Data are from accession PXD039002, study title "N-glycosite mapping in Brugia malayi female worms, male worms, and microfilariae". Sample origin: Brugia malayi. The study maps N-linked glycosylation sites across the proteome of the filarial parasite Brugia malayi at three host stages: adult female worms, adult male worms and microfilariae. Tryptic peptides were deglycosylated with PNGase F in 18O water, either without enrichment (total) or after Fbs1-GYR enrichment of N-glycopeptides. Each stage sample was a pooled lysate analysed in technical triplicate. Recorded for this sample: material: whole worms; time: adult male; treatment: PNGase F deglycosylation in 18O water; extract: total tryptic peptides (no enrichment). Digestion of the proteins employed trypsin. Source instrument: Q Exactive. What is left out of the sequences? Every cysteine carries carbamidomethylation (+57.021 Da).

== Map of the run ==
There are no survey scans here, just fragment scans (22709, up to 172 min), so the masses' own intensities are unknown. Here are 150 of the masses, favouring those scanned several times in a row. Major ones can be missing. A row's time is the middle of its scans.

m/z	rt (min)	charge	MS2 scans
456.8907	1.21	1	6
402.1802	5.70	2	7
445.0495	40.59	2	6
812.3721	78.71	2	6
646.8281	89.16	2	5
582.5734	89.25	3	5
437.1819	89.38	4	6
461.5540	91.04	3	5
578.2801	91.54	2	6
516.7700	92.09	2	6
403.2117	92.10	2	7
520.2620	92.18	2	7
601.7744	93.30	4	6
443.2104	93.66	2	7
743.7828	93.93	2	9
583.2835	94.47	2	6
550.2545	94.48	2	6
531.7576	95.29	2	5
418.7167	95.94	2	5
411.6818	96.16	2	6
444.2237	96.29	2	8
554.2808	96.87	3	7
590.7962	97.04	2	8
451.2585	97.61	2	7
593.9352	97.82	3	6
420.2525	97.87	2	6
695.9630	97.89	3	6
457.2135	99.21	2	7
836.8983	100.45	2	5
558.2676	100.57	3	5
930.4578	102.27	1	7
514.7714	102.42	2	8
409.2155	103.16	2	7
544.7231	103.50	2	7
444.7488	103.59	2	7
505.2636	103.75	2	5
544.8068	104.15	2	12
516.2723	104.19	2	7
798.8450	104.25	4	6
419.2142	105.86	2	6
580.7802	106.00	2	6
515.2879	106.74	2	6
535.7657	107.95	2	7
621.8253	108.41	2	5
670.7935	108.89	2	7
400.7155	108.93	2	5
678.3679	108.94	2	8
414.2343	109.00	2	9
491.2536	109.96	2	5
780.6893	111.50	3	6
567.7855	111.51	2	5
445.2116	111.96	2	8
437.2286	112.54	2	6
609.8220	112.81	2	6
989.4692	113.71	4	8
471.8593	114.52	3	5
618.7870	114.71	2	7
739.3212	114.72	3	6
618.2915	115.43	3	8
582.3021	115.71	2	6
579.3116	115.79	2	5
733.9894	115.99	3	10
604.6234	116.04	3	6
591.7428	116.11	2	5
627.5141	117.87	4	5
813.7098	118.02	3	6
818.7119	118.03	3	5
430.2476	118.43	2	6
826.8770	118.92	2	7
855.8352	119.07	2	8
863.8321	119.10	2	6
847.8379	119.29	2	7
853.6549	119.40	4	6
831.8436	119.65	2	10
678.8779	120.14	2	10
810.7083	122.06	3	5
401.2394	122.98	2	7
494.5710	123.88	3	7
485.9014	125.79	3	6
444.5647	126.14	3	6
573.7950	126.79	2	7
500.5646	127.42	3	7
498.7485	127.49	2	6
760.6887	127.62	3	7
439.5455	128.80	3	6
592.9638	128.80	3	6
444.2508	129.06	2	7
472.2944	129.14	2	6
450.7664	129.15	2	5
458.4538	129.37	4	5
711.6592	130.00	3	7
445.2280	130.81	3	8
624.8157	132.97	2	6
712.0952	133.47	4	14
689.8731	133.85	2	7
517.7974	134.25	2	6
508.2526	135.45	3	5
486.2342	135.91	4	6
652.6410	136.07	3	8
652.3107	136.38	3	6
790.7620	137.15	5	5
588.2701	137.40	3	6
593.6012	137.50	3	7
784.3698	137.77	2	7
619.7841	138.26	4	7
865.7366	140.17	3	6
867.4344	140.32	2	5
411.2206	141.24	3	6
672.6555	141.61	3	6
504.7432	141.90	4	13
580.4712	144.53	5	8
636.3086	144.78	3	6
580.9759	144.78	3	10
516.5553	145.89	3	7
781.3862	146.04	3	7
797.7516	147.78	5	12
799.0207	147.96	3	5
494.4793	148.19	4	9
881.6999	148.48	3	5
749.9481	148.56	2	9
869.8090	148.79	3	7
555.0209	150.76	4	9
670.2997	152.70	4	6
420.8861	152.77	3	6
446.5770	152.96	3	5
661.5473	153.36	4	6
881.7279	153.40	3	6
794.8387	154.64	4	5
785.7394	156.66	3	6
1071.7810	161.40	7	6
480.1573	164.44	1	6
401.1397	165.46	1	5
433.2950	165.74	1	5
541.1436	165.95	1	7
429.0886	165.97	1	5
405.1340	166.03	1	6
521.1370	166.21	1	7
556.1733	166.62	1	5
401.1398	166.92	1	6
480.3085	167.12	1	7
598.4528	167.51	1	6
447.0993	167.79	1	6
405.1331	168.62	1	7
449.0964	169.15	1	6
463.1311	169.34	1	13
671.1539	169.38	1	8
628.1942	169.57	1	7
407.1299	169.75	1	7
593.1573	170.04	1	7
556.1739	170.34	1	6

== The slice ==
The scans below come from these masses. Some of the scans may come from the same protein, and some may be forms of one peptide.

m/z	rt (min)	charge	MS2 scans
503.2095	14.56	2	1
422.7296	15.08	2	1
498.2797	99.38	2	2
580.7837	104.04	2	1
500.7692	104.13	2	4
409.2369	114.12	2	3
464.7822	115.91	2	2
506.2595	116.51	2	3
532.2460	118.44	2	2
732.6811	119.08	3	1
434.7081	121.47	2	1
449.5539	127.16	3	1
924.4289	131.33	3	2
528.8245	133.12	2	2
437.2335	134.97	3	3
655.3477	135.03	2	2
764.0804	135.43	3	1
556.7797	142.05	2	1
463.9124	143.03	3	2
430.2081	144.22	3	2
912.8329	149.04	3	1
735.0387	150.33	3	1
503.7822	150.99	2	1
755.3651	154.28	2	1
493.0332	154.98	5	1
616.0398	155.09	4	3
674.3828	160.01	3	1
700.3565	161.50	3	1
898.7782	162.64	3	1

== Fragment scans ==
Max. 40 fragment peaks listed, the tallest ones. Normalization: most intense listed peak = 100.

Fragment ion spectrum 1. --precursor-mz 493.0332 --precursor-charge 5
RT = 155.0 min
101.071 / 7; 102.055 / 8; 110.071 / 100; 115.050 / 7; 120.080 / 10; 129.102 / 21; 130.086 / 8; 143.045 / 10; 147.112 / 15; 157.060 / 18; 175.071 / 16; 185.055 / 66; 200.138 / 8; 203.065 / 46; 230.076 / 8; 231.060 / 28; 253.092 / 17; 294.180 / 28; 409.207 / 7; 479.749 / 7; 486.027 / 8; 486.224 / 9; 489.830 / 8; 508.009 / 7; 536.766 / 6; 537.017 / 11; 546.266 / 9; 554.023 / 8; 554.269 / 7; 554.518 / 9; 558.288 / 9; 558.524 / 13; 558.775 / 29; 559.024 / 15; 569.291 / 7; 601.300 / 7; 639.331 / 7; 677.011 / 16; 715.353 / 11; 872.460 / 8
Fragment assignments: 101.071 is imm Q, 102.055 is imm E, 110.071 is imm H, 120.080 is imm F, 129.102 is y1-H2O, 130.086 is y1-NH3, 147.112 is y1, 203.065 is a2, 230.076 is DN internal, 231.060 is b2, 253.092 is HD internal, 294.180 is y2, 409.207 is y3, 546.266 is y4, 558.288 is y14 3+, 569.291 is y9 2+, 601.300 is y15 3+, 677.011 is y17 3+, 715.353 is y18 3+, 872.460 is y7
Sequence: DDSDNLEHVDLAHQVNIHDFK
Confidence in the match: confident, 99%
Protein: Fatty acid synthase (Bm2014, A0A4E9F532)

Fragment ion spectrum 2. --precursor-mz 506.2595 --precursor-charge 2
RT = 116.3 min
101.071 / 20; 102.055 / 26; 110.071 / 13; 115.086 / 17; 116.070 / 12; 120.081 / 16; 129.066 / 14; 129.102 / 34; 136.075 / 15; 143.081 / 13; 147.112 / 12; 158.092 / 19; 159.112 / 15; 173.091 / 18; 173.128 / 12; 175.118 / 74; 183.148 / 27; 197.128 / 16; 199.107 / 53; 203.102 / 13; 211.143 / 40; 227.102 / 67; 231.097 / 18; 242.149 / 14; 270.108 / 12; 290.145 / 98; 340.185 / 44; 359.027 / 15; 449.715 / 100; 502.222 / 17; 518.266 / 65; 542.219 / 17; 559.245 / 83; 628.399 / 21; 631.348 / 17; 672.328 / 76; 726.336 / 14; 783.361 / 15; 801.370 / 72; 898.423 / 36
Fragment assignments: 102.055 is imm E, 158.092 is y1-NH3, 175.118 is y1, 183.148 is a2, 199.107 is PE-CO internal, 211.143 is b2, 227.102 is PE internal, 270.108 is GPD internal, 290.145 is y2, 340.185 is b3, 449.715 is y8 2+, 502.222 is y4, 542.219 is y5-NH3, 559.245 is y5, 672.328 is y6, 783.361 is y7-H2O, 801.370 is y7, 898.423 is y8
Sequence: LPEIGPDDR
Confidence in the match: confident, 99%
Protein: Fatty acid synthase (Bm2014, A0A4E9F532)

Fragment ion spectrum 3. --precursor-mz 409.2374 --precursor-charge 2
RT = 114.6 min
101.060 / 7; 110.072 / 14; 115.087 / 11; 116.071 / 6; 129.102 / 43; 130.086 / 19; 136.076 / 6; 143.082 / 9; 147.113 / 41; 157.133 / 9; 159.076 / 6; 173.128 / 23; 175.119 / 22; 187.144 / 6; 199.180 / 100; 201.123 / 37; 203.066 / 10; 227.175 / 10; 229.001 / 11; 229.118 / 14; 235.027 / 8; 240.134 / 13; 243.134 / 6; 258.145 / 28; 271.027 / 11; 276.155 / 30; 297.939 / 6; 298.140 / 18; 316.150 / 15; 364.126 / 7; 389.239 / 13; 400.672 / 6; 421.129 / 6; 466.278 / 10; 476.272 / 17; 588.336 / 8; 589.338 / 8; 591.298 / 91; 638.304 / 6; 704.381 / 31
Fragment assignments: 129.102 is y1-H2O, 130.086 is y1-NH3, 147.113 is y1, 173.128 is SI-CO internal, 199.180 is a2, 201.123 is SI internal, 203.066 is DS internal, 227.175 is b2, 229.118 is ID internal, 243.134 is IE internal, 258.145 is y2-H2O, 276.155 is y2, 298.140 is IDS-H2O internal, 316.150 is IDS internal, 389.239 is y3, 476.272 is y4, 591.298 is y5, 704.381 is y6
Sequence: LIDSIEK
Confidence in the match: fairly confident, 95%
Protein: Fatty acid synthase (Bm2014, A0A4E9F532)

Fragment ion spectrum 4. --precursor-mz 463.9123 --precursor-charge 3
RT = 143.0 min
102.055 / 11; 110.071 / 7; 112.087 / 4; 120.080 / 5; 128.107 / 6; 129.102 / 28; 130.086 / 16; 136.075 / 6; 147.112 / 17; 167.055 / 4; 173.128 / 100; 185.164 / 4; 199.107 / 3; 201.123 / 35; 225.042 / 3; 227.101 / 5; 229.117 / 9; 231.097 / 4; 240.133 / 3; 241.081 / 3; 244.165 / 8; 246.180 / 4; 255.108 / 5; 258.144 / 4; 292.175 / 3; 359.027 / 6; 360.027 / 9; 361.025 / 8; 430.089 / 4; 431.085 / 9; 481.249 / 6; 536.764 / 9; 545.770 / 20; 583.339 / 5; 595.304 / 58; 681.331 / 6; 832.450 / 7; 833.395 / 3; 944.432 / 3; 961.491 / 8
Fragment assignments: 102.055 is imm E, 112.087 is imm R-NH3, 129.102 is y1-H2O, 130.086 is y1-NH3, 147.112 is y1, 173.128 is a2, 201.123 is b2, 229.117 is VE internal, 231.097 is TE internal, 258.144 is y2-H2O, 481.249 is y8 2+, 536.764 is y9-H2O 2+, 545.770 is y9 2+, 595.304 is y10 2+, 832.450 is y7, 961.491 is y8
Sequence: SLVEEADRLTEK
Confidence in the match: fairly confident, 90%
Protein: Laminin related. see also lmb- protein 1, putative (A0A8L7TC31)

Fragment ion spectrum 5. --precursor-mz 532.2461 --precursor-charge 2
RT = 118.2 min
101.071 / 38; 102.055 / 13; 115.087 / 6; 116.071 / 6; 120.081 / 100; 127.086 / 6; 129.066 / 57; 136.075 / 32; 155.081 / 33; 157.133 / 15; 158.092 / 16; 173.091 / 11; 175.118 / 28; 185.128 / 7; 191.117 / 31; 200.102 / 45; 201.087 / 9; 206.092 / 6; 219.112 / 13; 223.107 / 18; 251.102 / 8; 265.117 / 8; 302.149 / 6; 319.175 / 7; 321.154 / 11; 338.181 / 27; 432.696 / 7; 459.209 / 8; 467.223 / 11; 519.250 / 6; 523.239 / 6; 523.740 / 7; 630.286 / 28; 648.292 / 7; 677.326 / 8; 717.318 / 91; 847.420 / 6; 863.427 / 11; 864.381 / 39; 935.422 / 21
Fragment assignments: 101.071 is a2, 102.055 is imm E, 120.081 is imm F, 129.066 is b2, 136.075 is imm Y, 158.092 is y1-NH3, 175.118 is y1, 191.117 is AF-CO internal, 200.102 is b3, 219.112 is AF internal, 223.107 is SY-CO internal, 251.102 is SY internal, 321.154 is y2-NH3, 338.181 is y2, 432.696 is y6 2+, 459.209 is y7-H2O 2+, 467.223 is y3, 523.239 is precursor-H2O 2+, 523.740 is precursor-H2O 2+ isotope, 630.286 is y4, 717.318 is y5, 864.381 is y6, 935.422 is y7
Sequence: GAAFSYEYR
Confidence in the match: confident, 99%
Protein: Fatty acid synthase (Bm2014, A0A4E9F532)

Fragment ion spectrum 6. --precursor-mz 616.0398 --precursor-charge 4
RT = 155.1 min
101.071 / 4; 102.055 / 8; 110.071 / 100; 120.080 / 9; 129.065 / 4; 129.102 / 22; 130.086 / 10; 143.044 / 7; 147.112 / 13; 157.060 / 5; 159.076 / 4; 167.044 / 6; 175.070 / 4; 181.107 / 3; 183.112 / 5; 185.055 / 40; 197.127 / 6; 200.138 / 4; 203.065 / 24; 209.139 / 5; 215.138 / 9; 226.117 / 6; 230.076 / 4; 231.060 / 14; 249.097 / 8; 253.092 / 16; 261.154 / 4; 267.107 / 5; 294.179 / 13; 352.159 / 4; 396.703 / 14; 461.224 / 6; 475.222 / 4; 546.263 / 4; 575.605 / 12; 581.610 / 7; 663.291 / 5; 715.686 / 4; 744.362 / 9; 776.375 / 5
The same neutral mass as scan 1, in a different charge state and at about the same time. Shared peaks include that scan's b2, y1, y2 and y4.
Fragment assignments: 101.071 is imm Q, 102.055 is imm E, 110.071 is imm H, 120.080 is imm F, 129.102 is y1-H2O, 130.086 is y1-NH3, 147.112 is y1, 203.065 is a2, 230.076 is DN internal, 231.060 is b2, 249.097 is EH-H2O internal, 253.092 is HD internal, 267.107 is EH internal, 294.179 is y2, 352.159 is HVD internal, 546.263 is y4, 744.362 is y19 3+
Sequence: DDSDNLEHVDLAHQVNIHDFK
Confidence in the match: tentative, 60%
Next best: something unlisted - tentative, 40%
Protein: Fatty acid synthase (Bm2014, A0A4E9F532), if the peptide is right

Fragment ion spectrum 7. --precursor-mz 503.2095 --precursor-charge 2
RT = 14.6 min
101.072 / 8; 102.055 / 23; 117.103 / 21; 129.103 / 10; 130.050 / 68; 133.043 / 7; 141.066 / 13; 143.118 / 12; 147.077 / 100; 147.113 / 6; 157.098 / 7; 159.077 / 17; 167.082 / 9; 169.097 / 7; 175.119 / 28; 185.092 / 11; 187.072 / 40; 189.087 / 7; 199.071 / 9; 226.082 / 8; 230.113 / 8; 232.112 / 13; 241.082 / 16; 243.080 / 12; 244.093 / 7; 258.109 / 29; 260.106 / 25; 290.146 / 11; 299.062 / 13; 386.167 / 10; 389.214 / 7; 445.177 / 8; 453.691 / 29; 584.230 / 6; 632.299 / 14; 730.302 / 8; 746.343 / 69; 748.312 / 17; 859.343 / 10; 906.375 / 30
Fragment assignments: 101.072 is imm Q, 102.055 is imm E, 130.050 is y1-NH3, 147.077 is y1, 159.077 is a2, 187.072 is b2, 230.113 is a3, 258.109 is b3, 386.167 is PSSN internal, 730.302 is b8, 748.312 is y7, 859.343 is b9
Sequence: ADAPSSNSEQ
Confidence in the match: fairly confident, 90%
Protein: MICOS complex subunit (Bma-moma-1, A0A0J9Y090)

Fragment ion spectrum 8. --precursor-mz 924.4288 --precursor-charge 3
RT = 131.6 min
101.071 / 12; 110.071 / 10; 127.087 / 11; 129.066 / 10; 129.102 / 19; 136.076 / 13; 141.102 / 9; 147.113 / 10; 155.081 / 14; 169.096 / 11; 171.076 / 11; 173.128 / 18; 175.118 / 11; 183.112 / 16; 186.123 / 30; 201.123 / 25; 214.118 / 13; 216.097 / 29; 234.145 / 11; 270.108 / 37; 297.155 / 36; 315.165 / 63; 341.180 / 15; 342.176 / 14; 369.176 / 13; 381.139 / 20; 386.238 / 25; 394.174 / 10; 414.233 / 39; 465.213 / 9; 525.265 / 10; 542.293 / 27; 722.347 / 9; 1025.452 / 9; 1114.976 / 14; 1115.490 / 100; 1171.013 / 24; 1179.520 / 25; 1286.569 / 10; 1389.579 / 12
Fragment assignments: 101.071 is imm Q, 127.087 is PG-CO internal, 129.102 is y1-H2O, 136.076 is imm Y, 147.113 is y1, 155.081 is PG internal, 173.128 is a2, 183.112 is b2-H2O, 186.123 is NV-CO internal, 201.123 is b2, 214.118 is NV internal, 216.097 is TN internal, 234.145 is y2, 270.108 is PGD internal, 297.155 is b3-H2O, 315.165 is b3, 342.176 is NVQ internal, 369.176 is PGDV internal, 386.238 is a4, 394.174 is y3, 414.233 is b4, 465.213 is y4, 525.265 is b5-NH3, 542.293 is b5, 722.347 is y6, 1025.452 is y9, 1115.490 is y20 2+, 1171.013 is y21-NH3 2+, 1179.520 is y21 2+, 1389.579 is y12
Sequence: VTNVQPGDVETEISNYSTDKEACSK
Confidence in the match: fairly confident, 90%
Protein: Fatty acid synthase (Bm2014, A0A4E9F532)

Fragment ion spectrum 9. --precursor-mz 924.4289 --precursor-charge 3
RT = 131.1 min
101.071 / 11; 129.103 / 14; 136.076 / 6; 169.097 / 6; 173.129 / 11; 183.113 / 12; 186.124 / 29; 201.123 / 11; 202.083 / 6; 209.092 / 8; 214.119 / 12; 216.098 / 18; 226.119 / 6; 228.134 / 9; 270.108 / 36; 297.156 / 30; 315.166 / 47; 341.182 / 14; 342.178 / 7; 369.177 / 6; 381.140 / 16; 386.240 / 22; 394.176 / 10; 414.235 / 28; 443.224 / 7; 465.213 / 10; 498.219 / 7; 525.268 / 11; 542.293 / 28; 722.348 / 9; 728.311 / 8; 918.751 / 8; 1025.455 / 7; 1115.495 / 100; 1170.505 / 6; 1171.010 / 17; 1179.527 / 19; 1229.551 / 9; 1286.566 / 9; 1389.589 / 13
The same precursor as scan 8. Recurring here: that scan's b5, y3, y4, y6, y9, y12, y20 2+ and y21 2+.
Fragment assignments: 101.071 is imm Q, 129.103 is y1-H2O, 136.076 is imm Y, 173.129 is a2, 183.113 is b2-H2O, 186.124 is NV-CO internal, 201.123 is b2, 202.083 is SN internal, 214.119 is NV internal, 216.098 is TN internal, 226.119 is QP internal, 228.134 is VQ internal, 270.108 is PGD internal, 297.156 is b3-H2O, 315.166 is b3, 342.178 is NVQ internal, 369.177 is PGDV internal, 386.240 is a4, 394.176 is y3, 414.235 is b4, 443.224 is TNVQ internal, 465.213 is y4, 498.219 is PGDVE internal, 525.268 is b5-NH3, 542.293 is b5, 722.348 is y6, 918.751 is precursor-NH3 3+, 1025.455 is y9, 1115.495 is y20 2+, 1170.505 is y10-H2O, 1171.010 is y21-NH3 2+, 1179.527 is y21 2+, 1389.589 is y12
Sequence: VTNVQPGDVETEISNYSTDKEACSK
Confidence in the match: fairly confident, 90%
Protein: Fatty acid synthase (Bm2014, A0A4E9F532)

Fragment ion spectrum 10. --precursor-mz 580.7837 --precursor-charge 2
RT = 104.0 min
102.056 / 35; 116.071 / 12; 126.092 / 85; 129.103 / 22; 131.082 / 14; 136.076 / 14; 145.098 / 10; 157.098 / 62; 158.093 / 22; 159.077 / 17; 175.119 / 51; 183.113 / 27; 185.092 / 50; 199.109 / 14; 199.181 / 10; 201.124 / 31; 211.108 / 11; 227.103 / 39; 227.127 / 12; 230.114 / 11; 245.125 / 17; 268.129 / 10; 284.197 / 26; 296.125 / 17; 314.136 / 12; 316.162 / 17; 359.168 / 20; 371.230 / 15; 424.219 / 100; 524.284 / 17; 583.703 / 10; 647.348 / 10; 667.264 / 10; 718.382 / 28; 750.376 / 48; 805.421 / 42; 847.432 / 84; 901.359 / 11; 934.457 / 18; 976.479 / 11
Fragment assignments: 102.056 is imm E, 136.076 is imm Y, 157.098 is a2, 158.093 is y1-NH3, 175.119 is y1, 185.092 is b2, 199.109 is PE-CO internal, 227.103 is PE internal, 296.125 is b3-H2O, 314.136 is b3, 424.219 is y7 2+, 524.284 is y4, 750.376 is y6, 847.432 is y7, 976.479 is y8
Sequence: SPEPPEYSVR
Confidence in the match: confident, 99%
Protein: MICOS complex subunit (Bma-moma-1, A0A0J9Y090)

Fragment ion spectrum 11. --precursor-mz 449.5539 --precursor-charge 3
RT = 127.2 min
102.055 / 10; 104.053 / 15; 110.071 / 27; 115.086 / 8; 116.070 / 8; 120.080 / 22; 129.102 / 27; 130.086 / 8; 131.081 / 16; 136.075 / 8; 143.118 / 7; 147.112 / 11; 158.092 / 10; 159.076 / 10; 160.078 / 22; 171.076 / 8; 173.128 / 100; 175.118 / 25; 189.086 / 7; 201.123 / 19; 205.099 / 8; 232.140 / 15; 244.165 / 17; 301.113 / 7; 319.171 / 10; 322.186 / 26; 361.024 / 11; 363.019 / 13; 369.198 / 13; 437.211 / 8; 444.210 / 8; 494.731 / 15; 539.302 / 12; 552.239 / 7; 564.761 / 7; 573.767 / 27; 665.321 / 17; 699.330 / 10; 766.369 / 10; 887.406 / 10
Fragment assignments: 110.071 is imm H, 131.081 is SA-CO internal, 158.092 is y1-NH3, 159.076 is SA internal, 171.076 is TS-H2O internal, 173.128 is a2, 175.118 is y1, 189.086 is TS internal, 201.123 is b2, 232.140 is y2, 369.198 is y3, 444.210 is y8 2+, 494.731 is y9 2+, 539.302 is y5, 564.761 is y11-H2O 2+, 573.767 is y11 2+, 699.330 is y6, 887.406 is y8
Sequence: SLSATSTCGLHGR
Confidence in the match: confident, 99%
Protein: Laminin related. see also lmb- protein 1, putative (A0A8L7TC31)

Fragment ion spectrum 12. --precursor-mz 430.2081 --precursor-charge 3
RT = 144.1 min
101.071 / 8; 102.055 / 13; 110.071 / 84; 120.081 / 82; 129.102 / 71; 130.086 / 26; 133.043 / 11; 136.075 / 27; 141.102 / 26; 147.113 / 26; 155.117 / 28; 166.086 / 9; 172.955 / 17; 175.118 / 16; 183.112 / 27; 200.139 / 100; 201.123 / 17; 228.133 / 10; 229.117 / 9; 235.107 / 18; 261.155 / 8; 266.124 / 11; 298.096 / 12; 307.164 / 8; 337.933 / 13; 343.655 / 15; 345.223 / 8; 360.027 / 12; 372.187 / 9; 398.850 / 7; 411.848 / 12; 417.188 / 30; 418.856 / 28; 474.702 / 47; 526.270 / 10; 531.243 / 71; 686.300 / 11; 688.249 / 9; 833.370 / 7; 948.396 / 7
Fragment assignments: 101.071 is imm Q, 110.071 is imm H, 120.081 is imm F, 129.102 is y1-H2O, 130.086 is y1-NH3, 133.043 is imm C(cam), 147.113 is y1, 200.139 is a2, 201.123 is LD-CO internal, 228.133 is b2, 229.117 is LD internal, 261.155 is y2, 266.124 is HQ internal, 298.096 is CH internal, 343.655 is y5 2+, 372.187 is y3-NH3, 417.188 is y6 2+, 474.702 is y7 2+, 526.270 is y4, 531.243 is y8 2+, 686.300 is y5, 833.370 is y6, 948.396 is y7
Sequence: NILDFCHQNK
Confidence in the match: confident, 99%
Protein: Fatty acid synthase (Bm2014, A0A4E9F532)

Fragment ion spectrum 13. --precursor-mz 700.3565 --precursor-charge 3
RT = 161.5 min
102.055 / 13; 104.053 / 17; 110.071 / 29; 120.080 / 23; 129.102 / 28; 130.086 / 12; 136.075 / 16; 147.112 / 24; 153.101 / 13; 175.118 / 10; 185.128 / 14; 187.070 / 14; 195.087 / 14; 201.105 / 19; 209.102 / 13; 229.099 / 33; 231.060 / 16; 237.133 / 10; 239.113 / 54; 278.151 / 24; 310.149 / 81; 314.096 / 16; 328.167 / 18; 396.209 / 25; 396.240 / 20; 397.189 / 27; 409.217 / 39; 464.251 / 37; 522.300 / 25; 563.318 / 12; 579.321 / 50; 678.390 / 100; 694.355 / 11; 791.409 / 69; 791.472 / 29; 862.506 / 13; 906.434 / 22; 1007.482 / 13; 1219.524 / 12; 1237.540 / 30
Fragment assignments: 104.053 is imm M, 110.071 is imm H, 129.102 is y1-H2O, 130.086 is y1-NH3, 147.112 is y1, 185.128 is LA internal, 187.070 is AD internal, 201.105 is PM-CO internal, 209.102 is HA internal, 229.099 is PM internal, 231.060 is DD internal, 239.113 is b2, 278.151 is y2, 310.149 is b3, 328.167 is PMV internal, 396.209 is y7 2+, 396.240 is b8 2+, 409.217 is b4, 464.251 is y4, 522.300 is b5, 563.318 is y5, 579.321 is b6, 678.390 is b7, 694.355 is y6, 791.409 is y7, 791.472 is b8, 862.506 is b9, 906.434 is y8, 1007.482 is y9, 1219.524 is y11-H2O, 1237.540 is y11
Sequence: THAVIGVLADDTDPMVSVMK
Confidence in the match: confident, 99%
Protein: AAA+ ATPase domain-containing protein (bma-rpt-2, A0A0K0JBG4)

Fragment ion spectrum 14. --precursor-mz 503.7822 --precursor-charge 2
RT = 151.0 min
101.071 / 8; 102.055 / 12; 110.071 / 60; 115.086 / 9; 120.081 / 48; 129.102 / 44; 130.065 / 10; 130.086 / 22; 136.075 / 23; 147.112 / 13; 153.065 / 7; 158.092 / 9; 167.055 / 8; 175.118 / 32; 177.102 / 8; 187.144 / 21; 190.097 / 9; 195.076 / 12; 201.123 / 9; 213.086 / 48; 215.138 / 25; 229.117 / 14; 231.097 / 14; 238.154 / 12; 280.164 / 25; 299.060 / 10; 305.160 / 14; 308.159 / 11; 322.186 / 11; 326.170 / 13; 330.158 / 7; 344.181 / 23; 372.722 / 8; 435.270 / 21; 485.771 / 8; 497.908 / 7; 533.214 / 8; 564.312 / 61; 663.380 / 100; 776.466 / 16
Fragment assignments: 102.055 is a1, 120.081 is imm F, 158.092 is y1-NH3, 175.118 is y1, 187.144 is TL-CO internal, 201.123 is VE-CO internal, 213.086 is b2-H2O, 215.138 is TL internal, 229.117 is VE internal, 231.097 is b2, 305.160 is y2-NH3, 322.186 is y2, 326.170 is b3-H2O, 344.181 is b3, 435.270 is y3, 564.312 is y4, 663.380 is y5, 776.466 is y6
Sequence: [+42.0106]-STLVELFR
Confidence in the match: confident, 99%
Protein: Fatty acid synthase (Bm2014, A0A4E9F532)

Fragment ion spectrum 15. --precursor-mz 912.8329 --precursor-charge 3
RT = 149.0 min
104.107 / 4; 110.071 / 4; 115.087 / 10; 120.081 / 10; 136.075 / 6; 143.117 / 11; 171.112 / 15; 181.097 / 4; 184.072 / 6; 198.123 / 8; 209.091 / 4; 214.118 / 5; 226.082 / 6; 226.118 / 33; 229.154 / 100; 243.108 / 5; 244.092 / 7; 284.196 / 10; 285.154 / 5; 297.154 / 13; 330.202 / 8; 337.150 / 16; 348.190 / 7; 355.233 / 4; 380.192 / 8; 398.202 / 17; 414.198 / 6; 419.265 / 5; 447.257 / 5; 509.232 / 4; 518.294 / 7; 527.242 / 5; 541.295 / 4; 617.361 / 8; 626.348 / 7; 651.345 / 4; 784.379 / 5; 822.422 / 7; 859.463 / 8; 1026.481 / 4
Fragment assignments: 136.075 is imm Y, 143.117 is a2, 171.112 is b2, 198.123 is QP-CO internal, 214.118 is VN internal, 226.082 is NE-H2O internal, 226.118 is QP internal, 229.154 is y2, 243.108 is NQ internal, 244.092 is NE internal, 284.196 is b3, 285.154 is AVN internal, 297.154 is PQA internal, 330.202 is y3, 348.190 is LYA internal, 398.202 is PQAT internal, 414.198 is AVNE internal, 419.265 is a4, 447.257 is b4, 518.294 is b5, 541.295 is PSSVAV internal, 617.361 is b6, 626.348 is y6, 859.463 is b8
Sequence: AVLYAVNQPSSVAVNEILIEPQATPI
Confidence in the match: fairly confident, 90%
Protein: Fatty acid synthase (Bm2014, A0A4E9F532)

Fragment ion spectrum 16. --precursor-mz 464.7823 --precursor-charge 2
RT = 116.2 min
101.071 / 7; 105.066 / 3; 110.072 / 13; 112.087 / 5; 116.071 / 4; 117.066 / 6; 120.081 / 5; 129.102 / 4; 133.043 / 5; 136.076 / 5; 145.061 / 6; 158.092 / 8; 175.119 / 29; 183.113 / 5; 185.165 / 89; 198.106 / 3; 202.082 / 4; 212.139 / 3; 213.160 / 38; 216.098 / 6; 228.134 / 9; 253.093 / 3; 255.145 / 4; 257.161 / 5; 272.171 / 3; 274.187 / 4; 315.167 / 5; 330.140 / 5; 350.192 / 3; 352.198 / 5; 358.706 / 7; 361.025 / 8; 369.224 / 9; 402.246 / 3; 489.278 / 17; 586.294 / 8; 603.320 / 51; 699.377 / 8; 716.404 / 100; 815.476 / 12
Fragment assignments: 101.071 is imm Q, 112.087 is imm R-NH3, 158.092 is y1-NH3, 175.119 is y1, 185.165 is a2, 202.082 is NS internal, 213.160 is b2, 216.098 is SQ internal, 228.134 is IN internal, 257.161 is y2-NH3, 274.187 is y2, 315.167 is INS internal, 330.140 is NSQ internal, 350.192 is y6-NH3 2+, 358.706 is y6 2+, 402.246 is y3, 489.278 is y4, 586.294 is y5-NH3, 603.320 is y5, 699.377 is y6-NH3, 716.404 is y6, 815.476 is y7
Sequence: LVINSQVR
Confidence in the match: confident, 99%
Protein: Fatty acid synthase (Bm2014, A0A4E9F532)

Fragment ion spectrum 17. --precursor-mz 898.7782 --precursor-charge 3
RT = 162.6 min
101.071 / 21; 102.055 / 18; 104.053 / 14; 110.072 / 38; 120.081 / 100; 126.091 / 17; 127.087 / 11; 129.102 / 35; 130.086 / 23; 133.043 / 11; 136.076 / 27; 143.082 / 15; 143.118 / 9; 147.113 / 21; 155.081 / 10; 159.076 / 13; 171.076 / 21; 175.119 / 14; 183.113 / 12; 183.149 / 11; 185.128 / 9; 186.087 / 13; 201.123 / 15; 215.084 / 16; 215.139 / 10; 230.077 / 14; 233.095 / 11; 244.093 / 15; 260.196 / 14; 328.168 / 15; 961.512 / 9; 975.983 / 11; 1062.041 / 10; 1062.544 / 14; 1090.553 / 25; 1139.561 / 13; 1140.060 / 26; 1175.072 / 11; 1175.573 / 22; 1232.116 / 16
Fragment assignments: 102.055 is imm E, 104.053 is imm M, 120.081 is imm F, 129.102 is y1-H2O, 130.086 is y1-NH3, 147.113 is y1, 215.084 is b2-H2O, 233.095 is b2, 244.093 is GAD internal, 260.196 is y2, 328.168 is b3-H2O, 1139.561 is y21 2+, 1140.060 is y21 2+ isotope, 1175.072 is y22 2+, 1175.573 is y22 2+ isotope
Sequence: MTLANDVDLDEFIAAKDELSGADIK
Confidence in the match: tentative, 60%
Next best: something unlisted - tentative, 40%
Protein: AAA+ ATPase domain-containing protein (bma-rpt-2, A0A0K0JBG4), if the peptide is right

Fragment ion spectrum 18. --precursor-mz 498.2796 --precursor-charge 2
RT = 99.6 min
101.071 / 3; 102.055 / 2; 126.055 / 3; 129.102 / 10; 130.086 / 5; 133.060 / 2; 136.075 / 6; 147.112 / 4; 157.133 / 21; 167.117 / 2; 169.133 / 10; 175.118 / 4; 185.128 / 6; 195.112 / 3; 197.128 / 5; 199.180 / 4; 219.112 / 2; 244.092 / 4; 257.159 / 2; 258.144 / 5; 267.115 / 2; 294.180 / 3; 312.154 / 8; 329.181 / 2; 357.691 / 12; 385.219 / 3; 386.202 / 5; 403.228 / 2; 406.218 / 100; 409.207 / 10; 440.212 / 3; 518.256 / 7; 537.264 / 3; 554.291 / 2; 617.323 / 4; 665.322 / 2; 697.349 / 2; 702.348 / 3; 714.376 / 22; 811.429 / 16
Fragment assignments: 101.071 is imm Q, 129.102 is y1-H2O, 130.086 is y1-NH3, 147.112 is y1, 157.133 is a2, 167.117 is b2-H2O, 169.133 is PV-CO internal, 185.128 is b2, 195.112 is PP internal, 197.128 is PV internal, 244.092 is DQ internal, 257.159 is y2-H2O, 258.144 is y2-NH3, 294.180 is PPV internal, 312.154 is PVD internal, 357.691 is y6 2+, 385.219 is y3-H2O, 386.202 is y3-NH3, 403.228 is y3, 406.218 is y7 2+, 409.207 is PPVD internal, 440.212 is PVDQ internal, 518.256 is y4, 537.264 is PPVDQ internal, 617.323 is y5, 665.322 is PPVDQQ internal, 697.349 is y6-NH3, 714.376 is y6, 811.429 is y7
Sequence: ALPPVDQQK
Confidence in the match: confident, 99%
Protein: Fatty acid synthase (Bm2014, A0A4E9F532)

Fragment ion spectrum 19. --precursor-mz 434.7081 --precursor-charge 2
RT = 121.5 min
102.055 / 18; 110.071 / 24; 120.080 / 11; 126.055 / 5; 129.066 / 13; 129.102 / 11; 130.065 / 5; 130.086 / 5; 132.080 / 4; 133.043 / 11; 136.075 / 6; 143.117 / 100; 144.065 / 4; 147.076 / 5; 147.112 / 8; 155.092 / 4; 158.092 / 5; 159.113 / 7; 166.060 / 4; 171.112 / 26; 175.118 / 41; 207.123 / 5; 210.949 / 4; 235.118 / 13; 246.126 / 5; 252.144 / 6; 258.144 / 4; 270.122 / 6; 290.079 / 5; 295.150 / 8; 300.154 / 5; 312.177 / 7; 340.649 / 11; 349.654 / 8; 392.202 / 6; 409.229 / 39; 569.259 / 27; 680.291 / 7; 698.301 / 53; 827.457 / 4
Fragment assignments: 102.055 is imm E, 110.071 is imm H, 133.043 is imm C(cam), 143.117 is a2, 158.092 is y1-NH3, 171.112 is b2, 175.118 is y1, 207.123 is PH-CO internal, 235.118 is PH internal, 290.079 is EC internal, 295.150 is y2-NH3, 300.154 is b3, 312.177 is y2, 340.649 is y5-H2O 2+, 349.654 is y5 2+, 392.202 is y3-NH3, 409.229 is y3, 569.259 is y4, 680.291 is y5-H2O, 698.301 is y5
Sequence: GIECPHR
Confidence in the match: confident, 99%
Protein: Fatty acid synthase (Bm2014, A0A4E9F532)

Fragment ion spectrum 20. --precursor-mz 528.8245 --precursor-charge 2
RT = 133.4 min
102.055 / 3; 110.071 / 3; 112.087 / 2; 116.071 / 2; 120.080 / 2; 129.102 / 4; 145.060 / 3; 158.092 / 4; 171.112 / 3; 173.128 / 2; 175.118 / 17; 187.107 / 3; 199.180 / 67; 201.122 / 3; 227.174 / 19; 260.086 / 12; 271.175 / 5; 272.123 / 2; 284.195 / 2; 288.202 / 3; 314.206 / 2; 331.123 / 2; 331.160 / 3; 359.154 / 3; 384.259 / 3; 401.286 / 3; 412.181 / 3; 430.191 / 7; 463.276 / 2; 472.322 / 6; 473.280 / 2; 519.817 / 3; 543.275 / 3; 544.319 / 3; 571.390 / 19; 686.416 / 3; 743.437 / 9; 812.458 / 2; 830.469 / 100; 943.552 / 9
Fragment assignments: 112.087 is imm R-NH3, 145.060 is SG internal, 158.092 is y1-NH3, 171.112 is VA internal, 173.128 is IS-CO internal, 175.118 is y1, 199.180 is a2, 201.122 is IS internal, 227.174 is b2, 260.086 is SGD internal, 271.175 is y2-NH3, 272.123 is GDV internal, 284.195 is VAL internal, 288.202 is y2, 314.206 is b3, 359.154 is SGDV internal, 384.259 is y3-NH3, 401.286 is y3, 463.276 is y9-H2O 2+, 472.322 is y4, 519.817 is precursor-H2O 2+, 571.390 is y5, 686.416 is y6, 743.437 is y7, 812.458 is y8-H2O, 830.469 is y8, 943.552 is y9
Sequence: IISGDVALIR
Confidence in the match: confident, 99%
Protein: Fatty acid synthase (Bm2014, A0A4E9F532)

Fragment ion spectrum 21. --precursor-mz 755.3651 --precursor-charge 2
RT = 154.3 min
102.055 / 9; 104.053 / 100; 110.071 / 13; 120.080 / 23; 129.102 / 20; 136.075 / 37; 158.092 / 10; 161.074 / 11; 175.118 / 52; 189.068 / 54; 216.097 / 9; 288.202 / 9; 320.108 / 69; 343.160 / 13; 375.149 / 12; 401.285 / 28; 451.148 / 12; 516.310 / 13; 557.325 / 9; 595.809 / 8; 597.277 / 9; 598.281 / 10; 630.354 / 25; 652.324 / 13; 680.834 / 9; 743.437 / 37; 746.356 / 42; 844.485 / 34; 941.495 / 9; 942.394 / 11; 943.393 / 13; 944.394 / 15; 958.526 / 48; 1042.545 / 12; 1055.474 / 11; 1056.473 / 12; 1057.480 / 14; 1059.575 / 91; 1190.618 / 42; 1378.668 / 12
Fragment assignments: 104.053 is imm M, 158.092 is y1-NH3, 161.074 is a2, 175.118 is y1, 189.068 is b2, 216.097 is TN internal, 288.202 is y2, 320.108 is b3, 343.160 is LND internal, 401.285 is y3, 451.148 is b4, 516.310 is y4, 595.809 is y10 2+, 630.354 is y5, 652.324 is y11-H2O 2+, 680.834 is y12-H2O 2+, 743.437 is y6, 746.356 is precursor-H2O 2+, 844.485 is y7, 941.495 is y8-NH3, 958.526 is y8, 1042.545 is y9-NH3, 1059.575 is y9, 1190.618 is y10, 1378.668 is y12
Sequence: MGMMTNTLNDLIR
Confidence in the match: confident, 99%
Protein: Fatty acid synthase (Bm2014, A0A4E9F532)

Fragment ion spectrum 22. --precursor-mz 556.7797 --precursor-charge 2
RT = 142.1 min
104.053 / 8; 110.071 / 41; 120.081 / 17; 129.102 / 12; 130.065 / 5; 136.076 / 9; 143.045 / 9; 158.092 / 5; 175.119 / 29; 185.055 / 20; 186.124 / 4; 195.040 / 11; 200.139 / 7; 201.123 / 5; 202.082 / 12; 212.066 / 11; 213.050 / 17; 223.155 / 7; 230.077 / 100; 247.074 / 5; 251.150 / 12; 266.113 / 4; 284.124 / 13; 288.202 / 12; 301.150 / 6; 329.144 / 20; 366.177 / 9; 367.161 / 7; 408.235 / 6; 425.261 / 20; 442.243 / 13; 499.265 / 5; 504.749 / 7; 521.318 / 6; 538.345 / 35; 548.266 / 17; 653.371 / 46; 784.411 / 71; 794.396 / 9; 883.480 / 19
Fragment assignments: 104.053 is imm M, 110.071 is imm H, 158.092 is y1-NH3, 175.119 is y1, 202.082 is a2, 212.066 is b2-H2O, 213.050 is b2-NH3, 223.155 is LH-CO internal, 230.077 is b2, 247.074 is MD internal, 251.150 is LH internal, 288.202 is y2, 301.150 is a3, 329.144 is b3, 366.177 is DLH internal, 408.235 is y3-NH3, 425.261 is y3, 442.243 is y7 2+, 499.265 is y8 2+, 521.318 is y4-NH3, 538.345 is y4, 548.266 is precursor-NH3 2+, 653.371 is y5, 784.411 is y6, 883.480 is y7
Sequence: DNVMDLHLR
Confidence in the match: confident, 99%
Protein: Fatty acid synthase (Bm2014, A0A4E9F532)

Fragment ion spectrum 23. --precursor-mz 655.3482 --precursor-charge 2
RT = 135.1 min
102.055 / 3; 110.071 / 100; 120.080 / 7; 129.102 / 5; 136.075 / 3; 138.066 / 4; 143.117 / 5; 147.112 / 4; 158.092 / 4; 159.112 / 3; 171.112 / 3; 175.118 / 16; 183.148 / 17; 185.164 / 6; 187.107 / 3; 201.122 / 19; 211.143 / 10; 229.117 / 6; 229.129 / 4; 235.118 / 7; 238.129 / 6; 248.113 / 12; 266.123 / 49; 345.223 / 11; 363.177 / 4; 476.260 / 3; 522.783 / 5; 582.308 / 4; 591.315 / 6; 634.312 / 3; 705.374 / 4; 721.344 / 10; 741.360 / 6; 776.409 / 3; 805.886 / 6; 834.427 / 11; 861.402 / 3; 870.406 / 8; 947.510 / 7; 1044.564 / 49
Fragment assignments: 110.071 is imm H, 143.117 is VA-CO internal, 158.092 is y1-NH3, 171.112 is VA internal, 175.118 is y1, 183.148 is PI-CO internal, 201.122 is LS internal, 211.143 is PI internal, 229.129 is y2-NH3, 235.118 is HP internal, 238.129 is a3, 248.113 is b3-H2O, 266.123 is b3, 345.223 is y3, 363.177 is b4, 476.260 is b5, 522.783 is y10 2+, 582.308 is y11-H2O 2+, 591.315 is y11 2+, 634.312 is y6, 721.344 is y7, 834.427 is y8, 947.510 is y9, 1044.564 is y10
Sequence: AGHPILSSSDVAR
Confidence in the match: confident, 99%
Protein: Fatty acid synthase (Bm2014, A0A4E9F532)

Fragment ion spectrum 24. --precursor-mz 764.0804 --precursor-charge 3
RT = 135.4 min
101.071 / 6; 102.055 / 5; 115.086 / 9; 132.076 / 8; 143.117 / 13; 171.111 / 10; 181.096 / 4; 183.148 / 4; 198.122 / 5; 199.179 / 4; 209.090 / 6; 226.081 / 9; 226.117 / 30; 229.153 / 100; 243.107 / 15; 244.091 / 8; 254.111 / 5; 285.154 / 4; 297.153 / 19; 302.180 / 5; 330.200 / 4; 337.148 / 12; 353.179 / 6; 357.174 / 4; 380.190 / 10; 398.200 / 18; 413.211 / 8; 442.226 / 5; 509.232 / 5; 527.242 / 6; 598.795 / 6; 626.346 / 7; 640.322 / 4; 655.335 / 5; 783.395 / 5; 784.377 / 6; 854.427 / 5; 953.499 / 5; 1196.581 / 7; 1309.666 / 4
Relative to scan 15, this peptide measures about 446.26 Da lighter. Shared peaks include scan 15's b2, y2, y3 and y6. Moved by the same mass: that scan's b8 to 413.211 (b4 here).
Fragment assignments: 101.071 is imm Q, 102.055 is imm E, 143.117 is a2, 171.111 is b2, 198.122 is QP-CO internal, 226.081 is NE-H2O internal, 226.117 is QP internal, 229.153 is y2, 243.107 is NQ internal, 244.091 is NE internal, 285.154 is b3, 297.153 is PQA internal, 330.200 is y3, 357.174 is NEI internal, 398.200 is PQAT internal, 413.211 is b4, 442.226 is PSSVA internal, 626.346 is y6, 783.395 is b8, 854.427 is b9, 953.499 is b10, 1196.581 is b12, 1309.666 is b13
Sequence: AVNQPSSVAVNEILIEPQATPI
Confidence in the match: confident, 99%
Protein: Fatty acid synthase (Bm2014, A0A4E9F532)

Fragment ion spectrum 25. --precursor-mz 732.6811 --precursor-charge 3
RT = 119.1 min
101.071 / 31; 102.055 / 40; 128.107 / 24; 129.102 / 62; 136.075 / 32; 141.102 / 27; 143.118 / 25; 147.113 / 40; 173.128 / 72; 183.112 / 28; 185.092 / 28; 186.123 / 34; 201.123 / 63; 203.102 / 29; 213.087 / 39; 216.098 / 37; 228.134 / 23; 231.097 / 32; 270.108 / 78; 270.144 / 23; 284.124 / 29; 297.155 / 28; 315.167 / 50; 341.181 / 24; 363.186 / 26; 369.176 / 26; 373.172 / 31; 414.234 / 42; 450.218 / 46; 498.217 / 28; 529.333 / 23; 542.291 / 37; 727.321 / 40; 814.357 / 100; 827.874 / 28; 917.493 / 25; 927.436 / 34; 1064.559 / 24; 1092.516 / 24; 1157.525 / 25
Against scan 8, the neutral mass is about 575.24 Da lighter. Recurring here: scan 8's b2, b3, b4, b5 and y1. Moved by the same mass, divided by the ion's charge: that scan's y9 to 450.218 (y4 here), y20 2+ to 827.874 (y15 2+ here).
Fragment assignments: 101.071 is imm Q, 102.055 is imm E, 129.102 is y1-H2O, 136.075 is imm Y, 147.113 is y1, 173.128 is a2, 183.112 is b2-H2O, 201.123 is b2, 203.102 is ET-CO internal, 213.087 is ET-H2O internal, 216.098 is TN internal, 228.134 is VQ internal, 231.097 is ET internal, 270.108 is PGD internal, 297.155 is b3-H2O, 315.167 is b3, 363.186 is y3, 369.176 is PGDV internal, 414.234 is b4, 450.218 is y4, 498.217 is PGDVE internal, 542.291 is b5, 727.321 is y6, 814.357 is y7, 827.874 is y15 2+, 927.436 is y8, 1157.525 is y10
Sequence: VTNVQPGDVETEISNYSTDK
Confidence in the match: confident, 99%
Protein: Fatty acid synthase (Bm2014, A0A4E9F532)

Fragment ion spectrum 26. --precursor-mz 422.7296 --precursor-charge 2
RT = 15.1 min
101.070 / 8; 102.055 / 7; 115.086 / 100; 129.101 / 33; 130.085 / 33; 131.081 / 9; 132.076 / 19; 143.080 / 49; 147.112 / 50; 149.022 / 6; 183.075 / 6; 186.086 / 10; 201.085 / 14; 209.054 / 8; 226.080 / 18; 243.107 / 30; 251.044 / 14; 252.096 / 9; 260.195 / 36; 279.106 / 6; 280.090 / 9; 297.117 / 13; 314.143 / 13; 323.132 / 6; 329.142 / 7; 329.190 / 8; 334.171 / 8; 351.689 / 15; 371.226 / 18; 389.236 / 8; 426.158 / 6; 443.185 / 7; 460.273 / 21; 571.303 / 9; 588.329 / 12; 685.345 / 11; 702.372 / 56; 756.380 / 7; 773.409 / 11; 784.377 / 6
Fragment assignments: 101.070 is imm Q, 102.055 is imm E, 115.086 is a2, 129.101 is y1-H2O, 130.085 is y1-NH3, 143.080 is b2, 147.112 is y1, 183.075 is AE-H2O internal, 186.086 is AN internal, 201.085 is AE internal, 243.107 is NQ internal, 260.195 is y2, 314.143 is ANQ internal, 329.142 is QAE internal, 351.689 is y6 2+, 371.226 is y3-H2O, 389.236 is y3, 443.185 is NQAE internal, 460.273 is y4, 571.303 is y5-NH3, 588.329 is y5, 685.345 is y6-NH3, 702.372 is y6, 756.380 is y7-NH3, 773.409 is y7
Sequence: AANQAELK
Confidence in the match: confident, 99%
Protein: Fatty acid synthase (Bm2014, A0A4E9F532)

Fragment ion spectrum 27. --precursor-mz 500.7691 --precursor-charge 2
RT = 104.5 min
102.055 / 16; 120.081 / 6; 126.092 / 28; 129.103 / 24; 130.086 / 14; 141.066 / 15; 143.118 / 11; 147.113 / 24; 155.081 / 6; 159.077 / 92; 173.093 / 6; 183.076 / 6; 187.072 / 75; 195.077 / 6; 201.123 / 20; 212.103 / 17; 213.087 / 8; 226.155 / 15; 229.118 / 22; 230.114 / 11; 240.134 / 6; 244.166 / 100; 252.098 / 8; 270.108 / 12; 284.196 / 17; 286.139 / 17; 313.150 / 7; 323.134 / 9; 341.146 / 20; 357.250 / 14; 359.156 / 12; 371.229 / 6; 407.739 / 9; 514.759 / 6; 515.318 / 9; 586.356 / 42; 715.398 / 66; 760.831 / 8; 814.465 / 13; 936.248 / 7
Fragment assignments: 102.055 is imm E, 129.103 is y1-H2O, 130.086 is y1-NH3, 147.113 is y1, 159.077 is a2, 187.072 is b2, 201.123 is VE-CO internal, 212.103 is ASA-H2O internal, 226.155 is y2-H2O, 229.118 is VE internal, 230.114 is ASA internal, 244.166 is y2, 286.139 is b3, 357.250 is y3, 359.156 is EASA internal, 407.739 is y8 2+, 515.318 is y5, 586.356 is y6, 715.398 is y7, 814.465 is y8
Sequence: DAVEASALPK
Confidence in the match: confident, 99%
Protein: Fatty acid synthase (Bm2014, A0A4E9F532)

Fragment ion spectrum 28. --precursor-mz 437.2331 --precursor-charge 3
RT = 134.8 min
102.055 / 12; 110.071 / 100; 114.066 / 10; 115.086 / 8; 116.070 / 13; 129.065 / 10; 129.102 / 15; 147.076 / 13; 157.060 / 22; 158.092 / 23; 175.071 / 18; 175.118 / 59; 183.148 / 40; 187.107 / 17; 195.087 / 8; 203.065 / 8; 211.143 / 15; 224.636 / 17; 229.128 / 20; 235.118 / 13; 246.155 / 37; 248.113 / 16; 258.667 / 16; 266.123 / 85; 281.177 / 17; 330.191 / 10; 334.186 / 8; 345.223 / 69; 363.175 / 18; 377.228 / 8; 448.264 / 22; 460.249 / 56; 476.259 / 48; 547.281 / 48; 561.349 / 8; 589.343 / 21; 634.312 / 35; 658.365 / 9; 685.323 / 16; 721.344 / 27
The same neutral mass as scan 23, at another charge and at about the same time. The peaks in common include scan 23's b3, b4, b5, y1, y3, y6 and y7.
Fragment assignments: 110.071 is imm H, 129.065 is b2, 147.076 is SS-CO internal, 157.060 is SS-H2O internal, 158.092 is y1-NH3, 175.071 is SS internal, 175.118 is y1, 183.148 is PI-CO internal, 195.087 is GH internal, 203.065 is SD internal, 211.143 is PI internal, 229.128 is y2-NH3, 235.118 is HP internal, 246.155 is y2, 248.113 is b3-H2O, 266.123 is b3, 345.223 is y3, 363.175 is b4, 448.264 is a5, 460.249 is y4, 476.259 is b5, 547.281 is y5, 561.349 is a6, 589.343 is b6, 634.312 is y6, 658.365 is b7-H2O, 721.344 is y7
Sequence: AGHPILSSSDVAR
Confidence in the match: confident, 99%
Protein: Fatty acid synthase (Bm2014, A0A4E9F532)

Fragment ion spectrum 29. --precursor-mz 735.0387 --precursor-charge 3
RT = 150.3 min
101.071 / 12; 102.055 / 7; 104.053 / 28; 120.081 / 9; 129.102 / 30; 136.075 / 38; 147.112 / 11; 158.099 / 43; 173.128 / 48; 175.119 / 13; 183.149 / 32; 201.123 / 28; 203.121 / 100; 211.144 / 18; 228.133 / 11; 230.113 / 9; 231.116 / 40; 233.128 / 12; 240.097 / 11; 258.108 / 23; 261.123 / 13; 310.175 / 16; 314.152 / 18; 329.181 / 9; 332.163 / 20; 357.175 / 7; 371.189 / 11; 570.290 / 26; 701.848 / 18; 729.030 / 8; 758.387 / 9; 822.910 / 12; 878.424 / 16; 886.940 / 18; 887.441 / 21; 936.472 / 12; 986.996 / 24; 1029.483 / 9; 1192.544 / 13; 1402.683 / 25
Fragment assignments: 101.071 is imm Q, 102.055 is imm E, 104.053 is imm M, 129.102 is y1-H2O, 136.075 is imm Y, 147.112 is y1, 173.128 is VT-CO internal, 183.149 is LP-CO internal, 201.123 is VT internal, 203.121 is a2, 211.144 is LP internal, 228.133 is VQ internal, 230.113 is QE-CO internal, 231.116 is b2, 233.128 is PY-CO internal, 240.097 is QE-H2O internal, 258.108 is QE internal, 261.123 is PY internal, 310.175 is y2, 314.152 is b3-H2O, 329.181 is TVQ internal, 332.163 is b3, 357.175 is VQE internal, 371.189 is QEL internal, 570.290 is y4, 701.848 is y11 2+, 729.030 is precursor-H2O 3+, 758.387 is y12 2+, 822.910 is y13 2+, 878.424 is y14-NH3 2+, 886.940 is y14 2+, 887.441 is y14 2+ isotope, 936.472 is y15 2+, 986.996 is y16 2+, 1029.483 is y8, 1192.544 is y9, 1402.683 is y11
Sequence: MVTVQELPIYSDEKPYYK
Confidence in the match: confident, 99%
Protein: MICOS complex subunit (Bma-moma-1, A0A0J9Y090)

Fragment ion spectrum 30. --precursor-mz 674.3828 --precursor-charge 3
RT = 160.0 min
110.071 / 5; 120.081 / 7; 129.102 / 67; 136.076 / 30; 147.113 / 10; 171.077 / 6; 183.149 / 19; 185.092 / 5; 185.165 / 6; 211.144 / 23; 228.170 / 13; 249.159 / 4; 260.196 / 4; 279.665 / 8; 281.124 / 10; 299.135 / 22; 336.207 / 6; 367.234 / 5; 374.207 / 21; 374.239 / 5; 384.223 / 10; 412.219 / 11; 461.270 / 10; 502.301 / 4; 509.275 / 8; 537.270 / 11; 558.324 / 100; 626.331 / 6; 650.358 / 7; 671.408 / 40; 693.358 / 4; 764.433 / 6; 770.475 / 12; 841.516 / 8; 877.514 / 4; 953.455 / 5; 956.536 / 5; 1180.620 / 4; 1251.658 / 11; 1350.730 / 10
Fragment assignments: 129.102 is y1-H2O, 136.076 is imm Y, 147.113 is y1, 185.092 is PS internal, 211.144 is b2-NH3, 228.170 is b2, 260.196 is y2, 279.665 is y5 2+, 281.124 is PSN-H2O internal, 299.135 is PSN internal, 336.207 is y6 2+, 374.207 is b6-NH3 2+, 374.239 is y3, 412.219 is IPSN internal, 461.270 is y4, 502.301 is KPLY internal, 537.270 is PLYY internal, 558.324 is y5, 626.331 is b11 2+, 650.358 is PLYYL internal, 671.408 is y6, 764.433 is b6, 770.475 is y7, 841.516 is y8, 877.514 is b7, 956.536 is y9, 1180.620 is b10, 1251.658 is b11, 1350.730 is b12
Sequence: VKPLYYLSTDAVIPSNLK
Confidence in the match: confident, 99%
Protein: Fatty acid synthase (Bm2014, A0A4E9F532)

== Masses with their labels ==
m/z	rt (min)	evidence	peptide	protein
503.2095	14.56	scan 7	ADAPSSNSEQ	Bma-moma-1
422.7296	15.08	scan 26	AANQAELK	Fatty acid synthase (A0A4E9F532)
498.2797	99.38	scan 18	ALPPVDQQK	Fatty acid synthase (A0A4E9F532)
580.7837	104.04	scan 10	SPEPPEYSVR	Bma-moma-1
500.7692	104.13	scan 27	DAVEASALPK	Fatty acid synthase (A0A4E9F532)
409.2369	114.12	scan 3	LIDSIEK	Fatty acid synthase (A0A4E9F532)
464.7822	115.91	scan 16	LVINSQVR	Fatty acid synthase (A0A4E9F532)
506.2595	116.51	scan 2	LPEIGPDDR	Fatty acid synthase (A0A4E9F532)
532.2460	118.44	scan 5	GAAFSYEYR	Fatty acid synthase (A0A4E9F532)
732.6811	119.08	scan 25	VTNVQPGDVETEISNYSTDK	Fatty acid synthase (A0A4E9F532)
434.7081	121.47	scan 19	GIECPHR	Fatty acid synthase (A0A4E9F532)
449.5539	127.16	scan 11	SLSATSTCGLHGR	Laminin related. see also lmb- protein 1, putative (A0A8L7TC31)
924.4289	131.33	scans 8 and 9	VTNVQPGDVETEISNYSTDKEACSK	Fatty acid synthase (A0A4E9F532)
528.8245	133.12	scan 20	IISGDVALIR	Fatty acid synthase (A0A4E9F532)
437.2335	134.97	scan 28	AGHPILSSSDVAR	Fatty acid synthase (A0A4E9F532)
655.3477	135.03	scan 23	AGHPILSSSDVAR	Fatty acid synthase (A0A4E9F532)
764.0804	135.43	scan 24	AVNQPSSVAVNEILIEPQATPI	Fatty acid synthase (A0A4E9F532)
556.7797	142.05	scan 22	DNVMDLHLR	Fatty acid synthase (A0A4E9F532)
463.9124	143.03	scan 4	SLVEEADRLTEK	Laminin related. see also lmb- protein 1, putative (A0A8L7TC31)
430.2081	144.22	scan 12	NILDFCHQNK	Fatty acid synthase (A0A4E9F532)
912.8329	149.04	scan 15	AVLYAVNQPSSVAVNEILIEPQATPI	Fatty acid synthase (A0A4E9F532)
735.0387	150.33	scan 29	MVTVQELPIYSDEKPYYK	Bma-moma-1
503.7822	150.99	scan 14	[+42.0106]-STLVELFR	Fatty acid synthase (A0A4E9F532)
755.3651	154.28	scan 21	MGMMTNTLNDLIR	Fatty acid synthase (A0A4E9F532)
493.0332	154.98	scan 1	DDSDNLEHVDLAHQVNIHDFK	Fatty acid synthase (A0A4E9F532)
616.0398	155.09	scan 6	DDSDNLEHVDLAHQVNIHDFK (uncertain)	Fatty acid synthase (A0A4E9F532), if the peptide is right
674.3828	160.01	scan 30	VKPLYYLSTDAVIPSNLK	Fatty acid synthase (A0A4E9F532)
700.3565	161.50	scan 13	THAVIGVLADDTDPMVSVMK	bma-rpt-2
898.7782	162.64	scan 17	MTLANDVDLDEFIAAKDELSGADIK (uncertain)	bma-rpt-2, if the peptide is right

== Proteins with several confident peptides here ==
- Scans 1, 2, 3, 5, 8, 9, 12, 14, 15, 16, 18, 19, 20, 21, 22, 23, 24, 25, 26, 27, 28 and 30: 20 peptides of Fatty acid synthase (Bm2014, A0A4E9F532). These scans cover residues 2-9, 11-18, 138-146, 161-176, 505-523, 596-625, 683-702, 707-716, 760-787, 816-823, 1170-1194 and 1200-1238 of its 1238 residues. Scan 6 may belong here too.
- Scans 4 and 11: 2 peptides of Laminin related. see also lmb- protein 1, putative (A0A8L7TC31). These scans cover residues 51-63 and 1299-1310 of its 1791 residues.
- Scans 7, 10 and 29: 3 peptides of MICOS complex subunit (Bma-moma-1, A0A0J9Y090). These scans cover residues 127-144 and 269-288 of its 288 residues.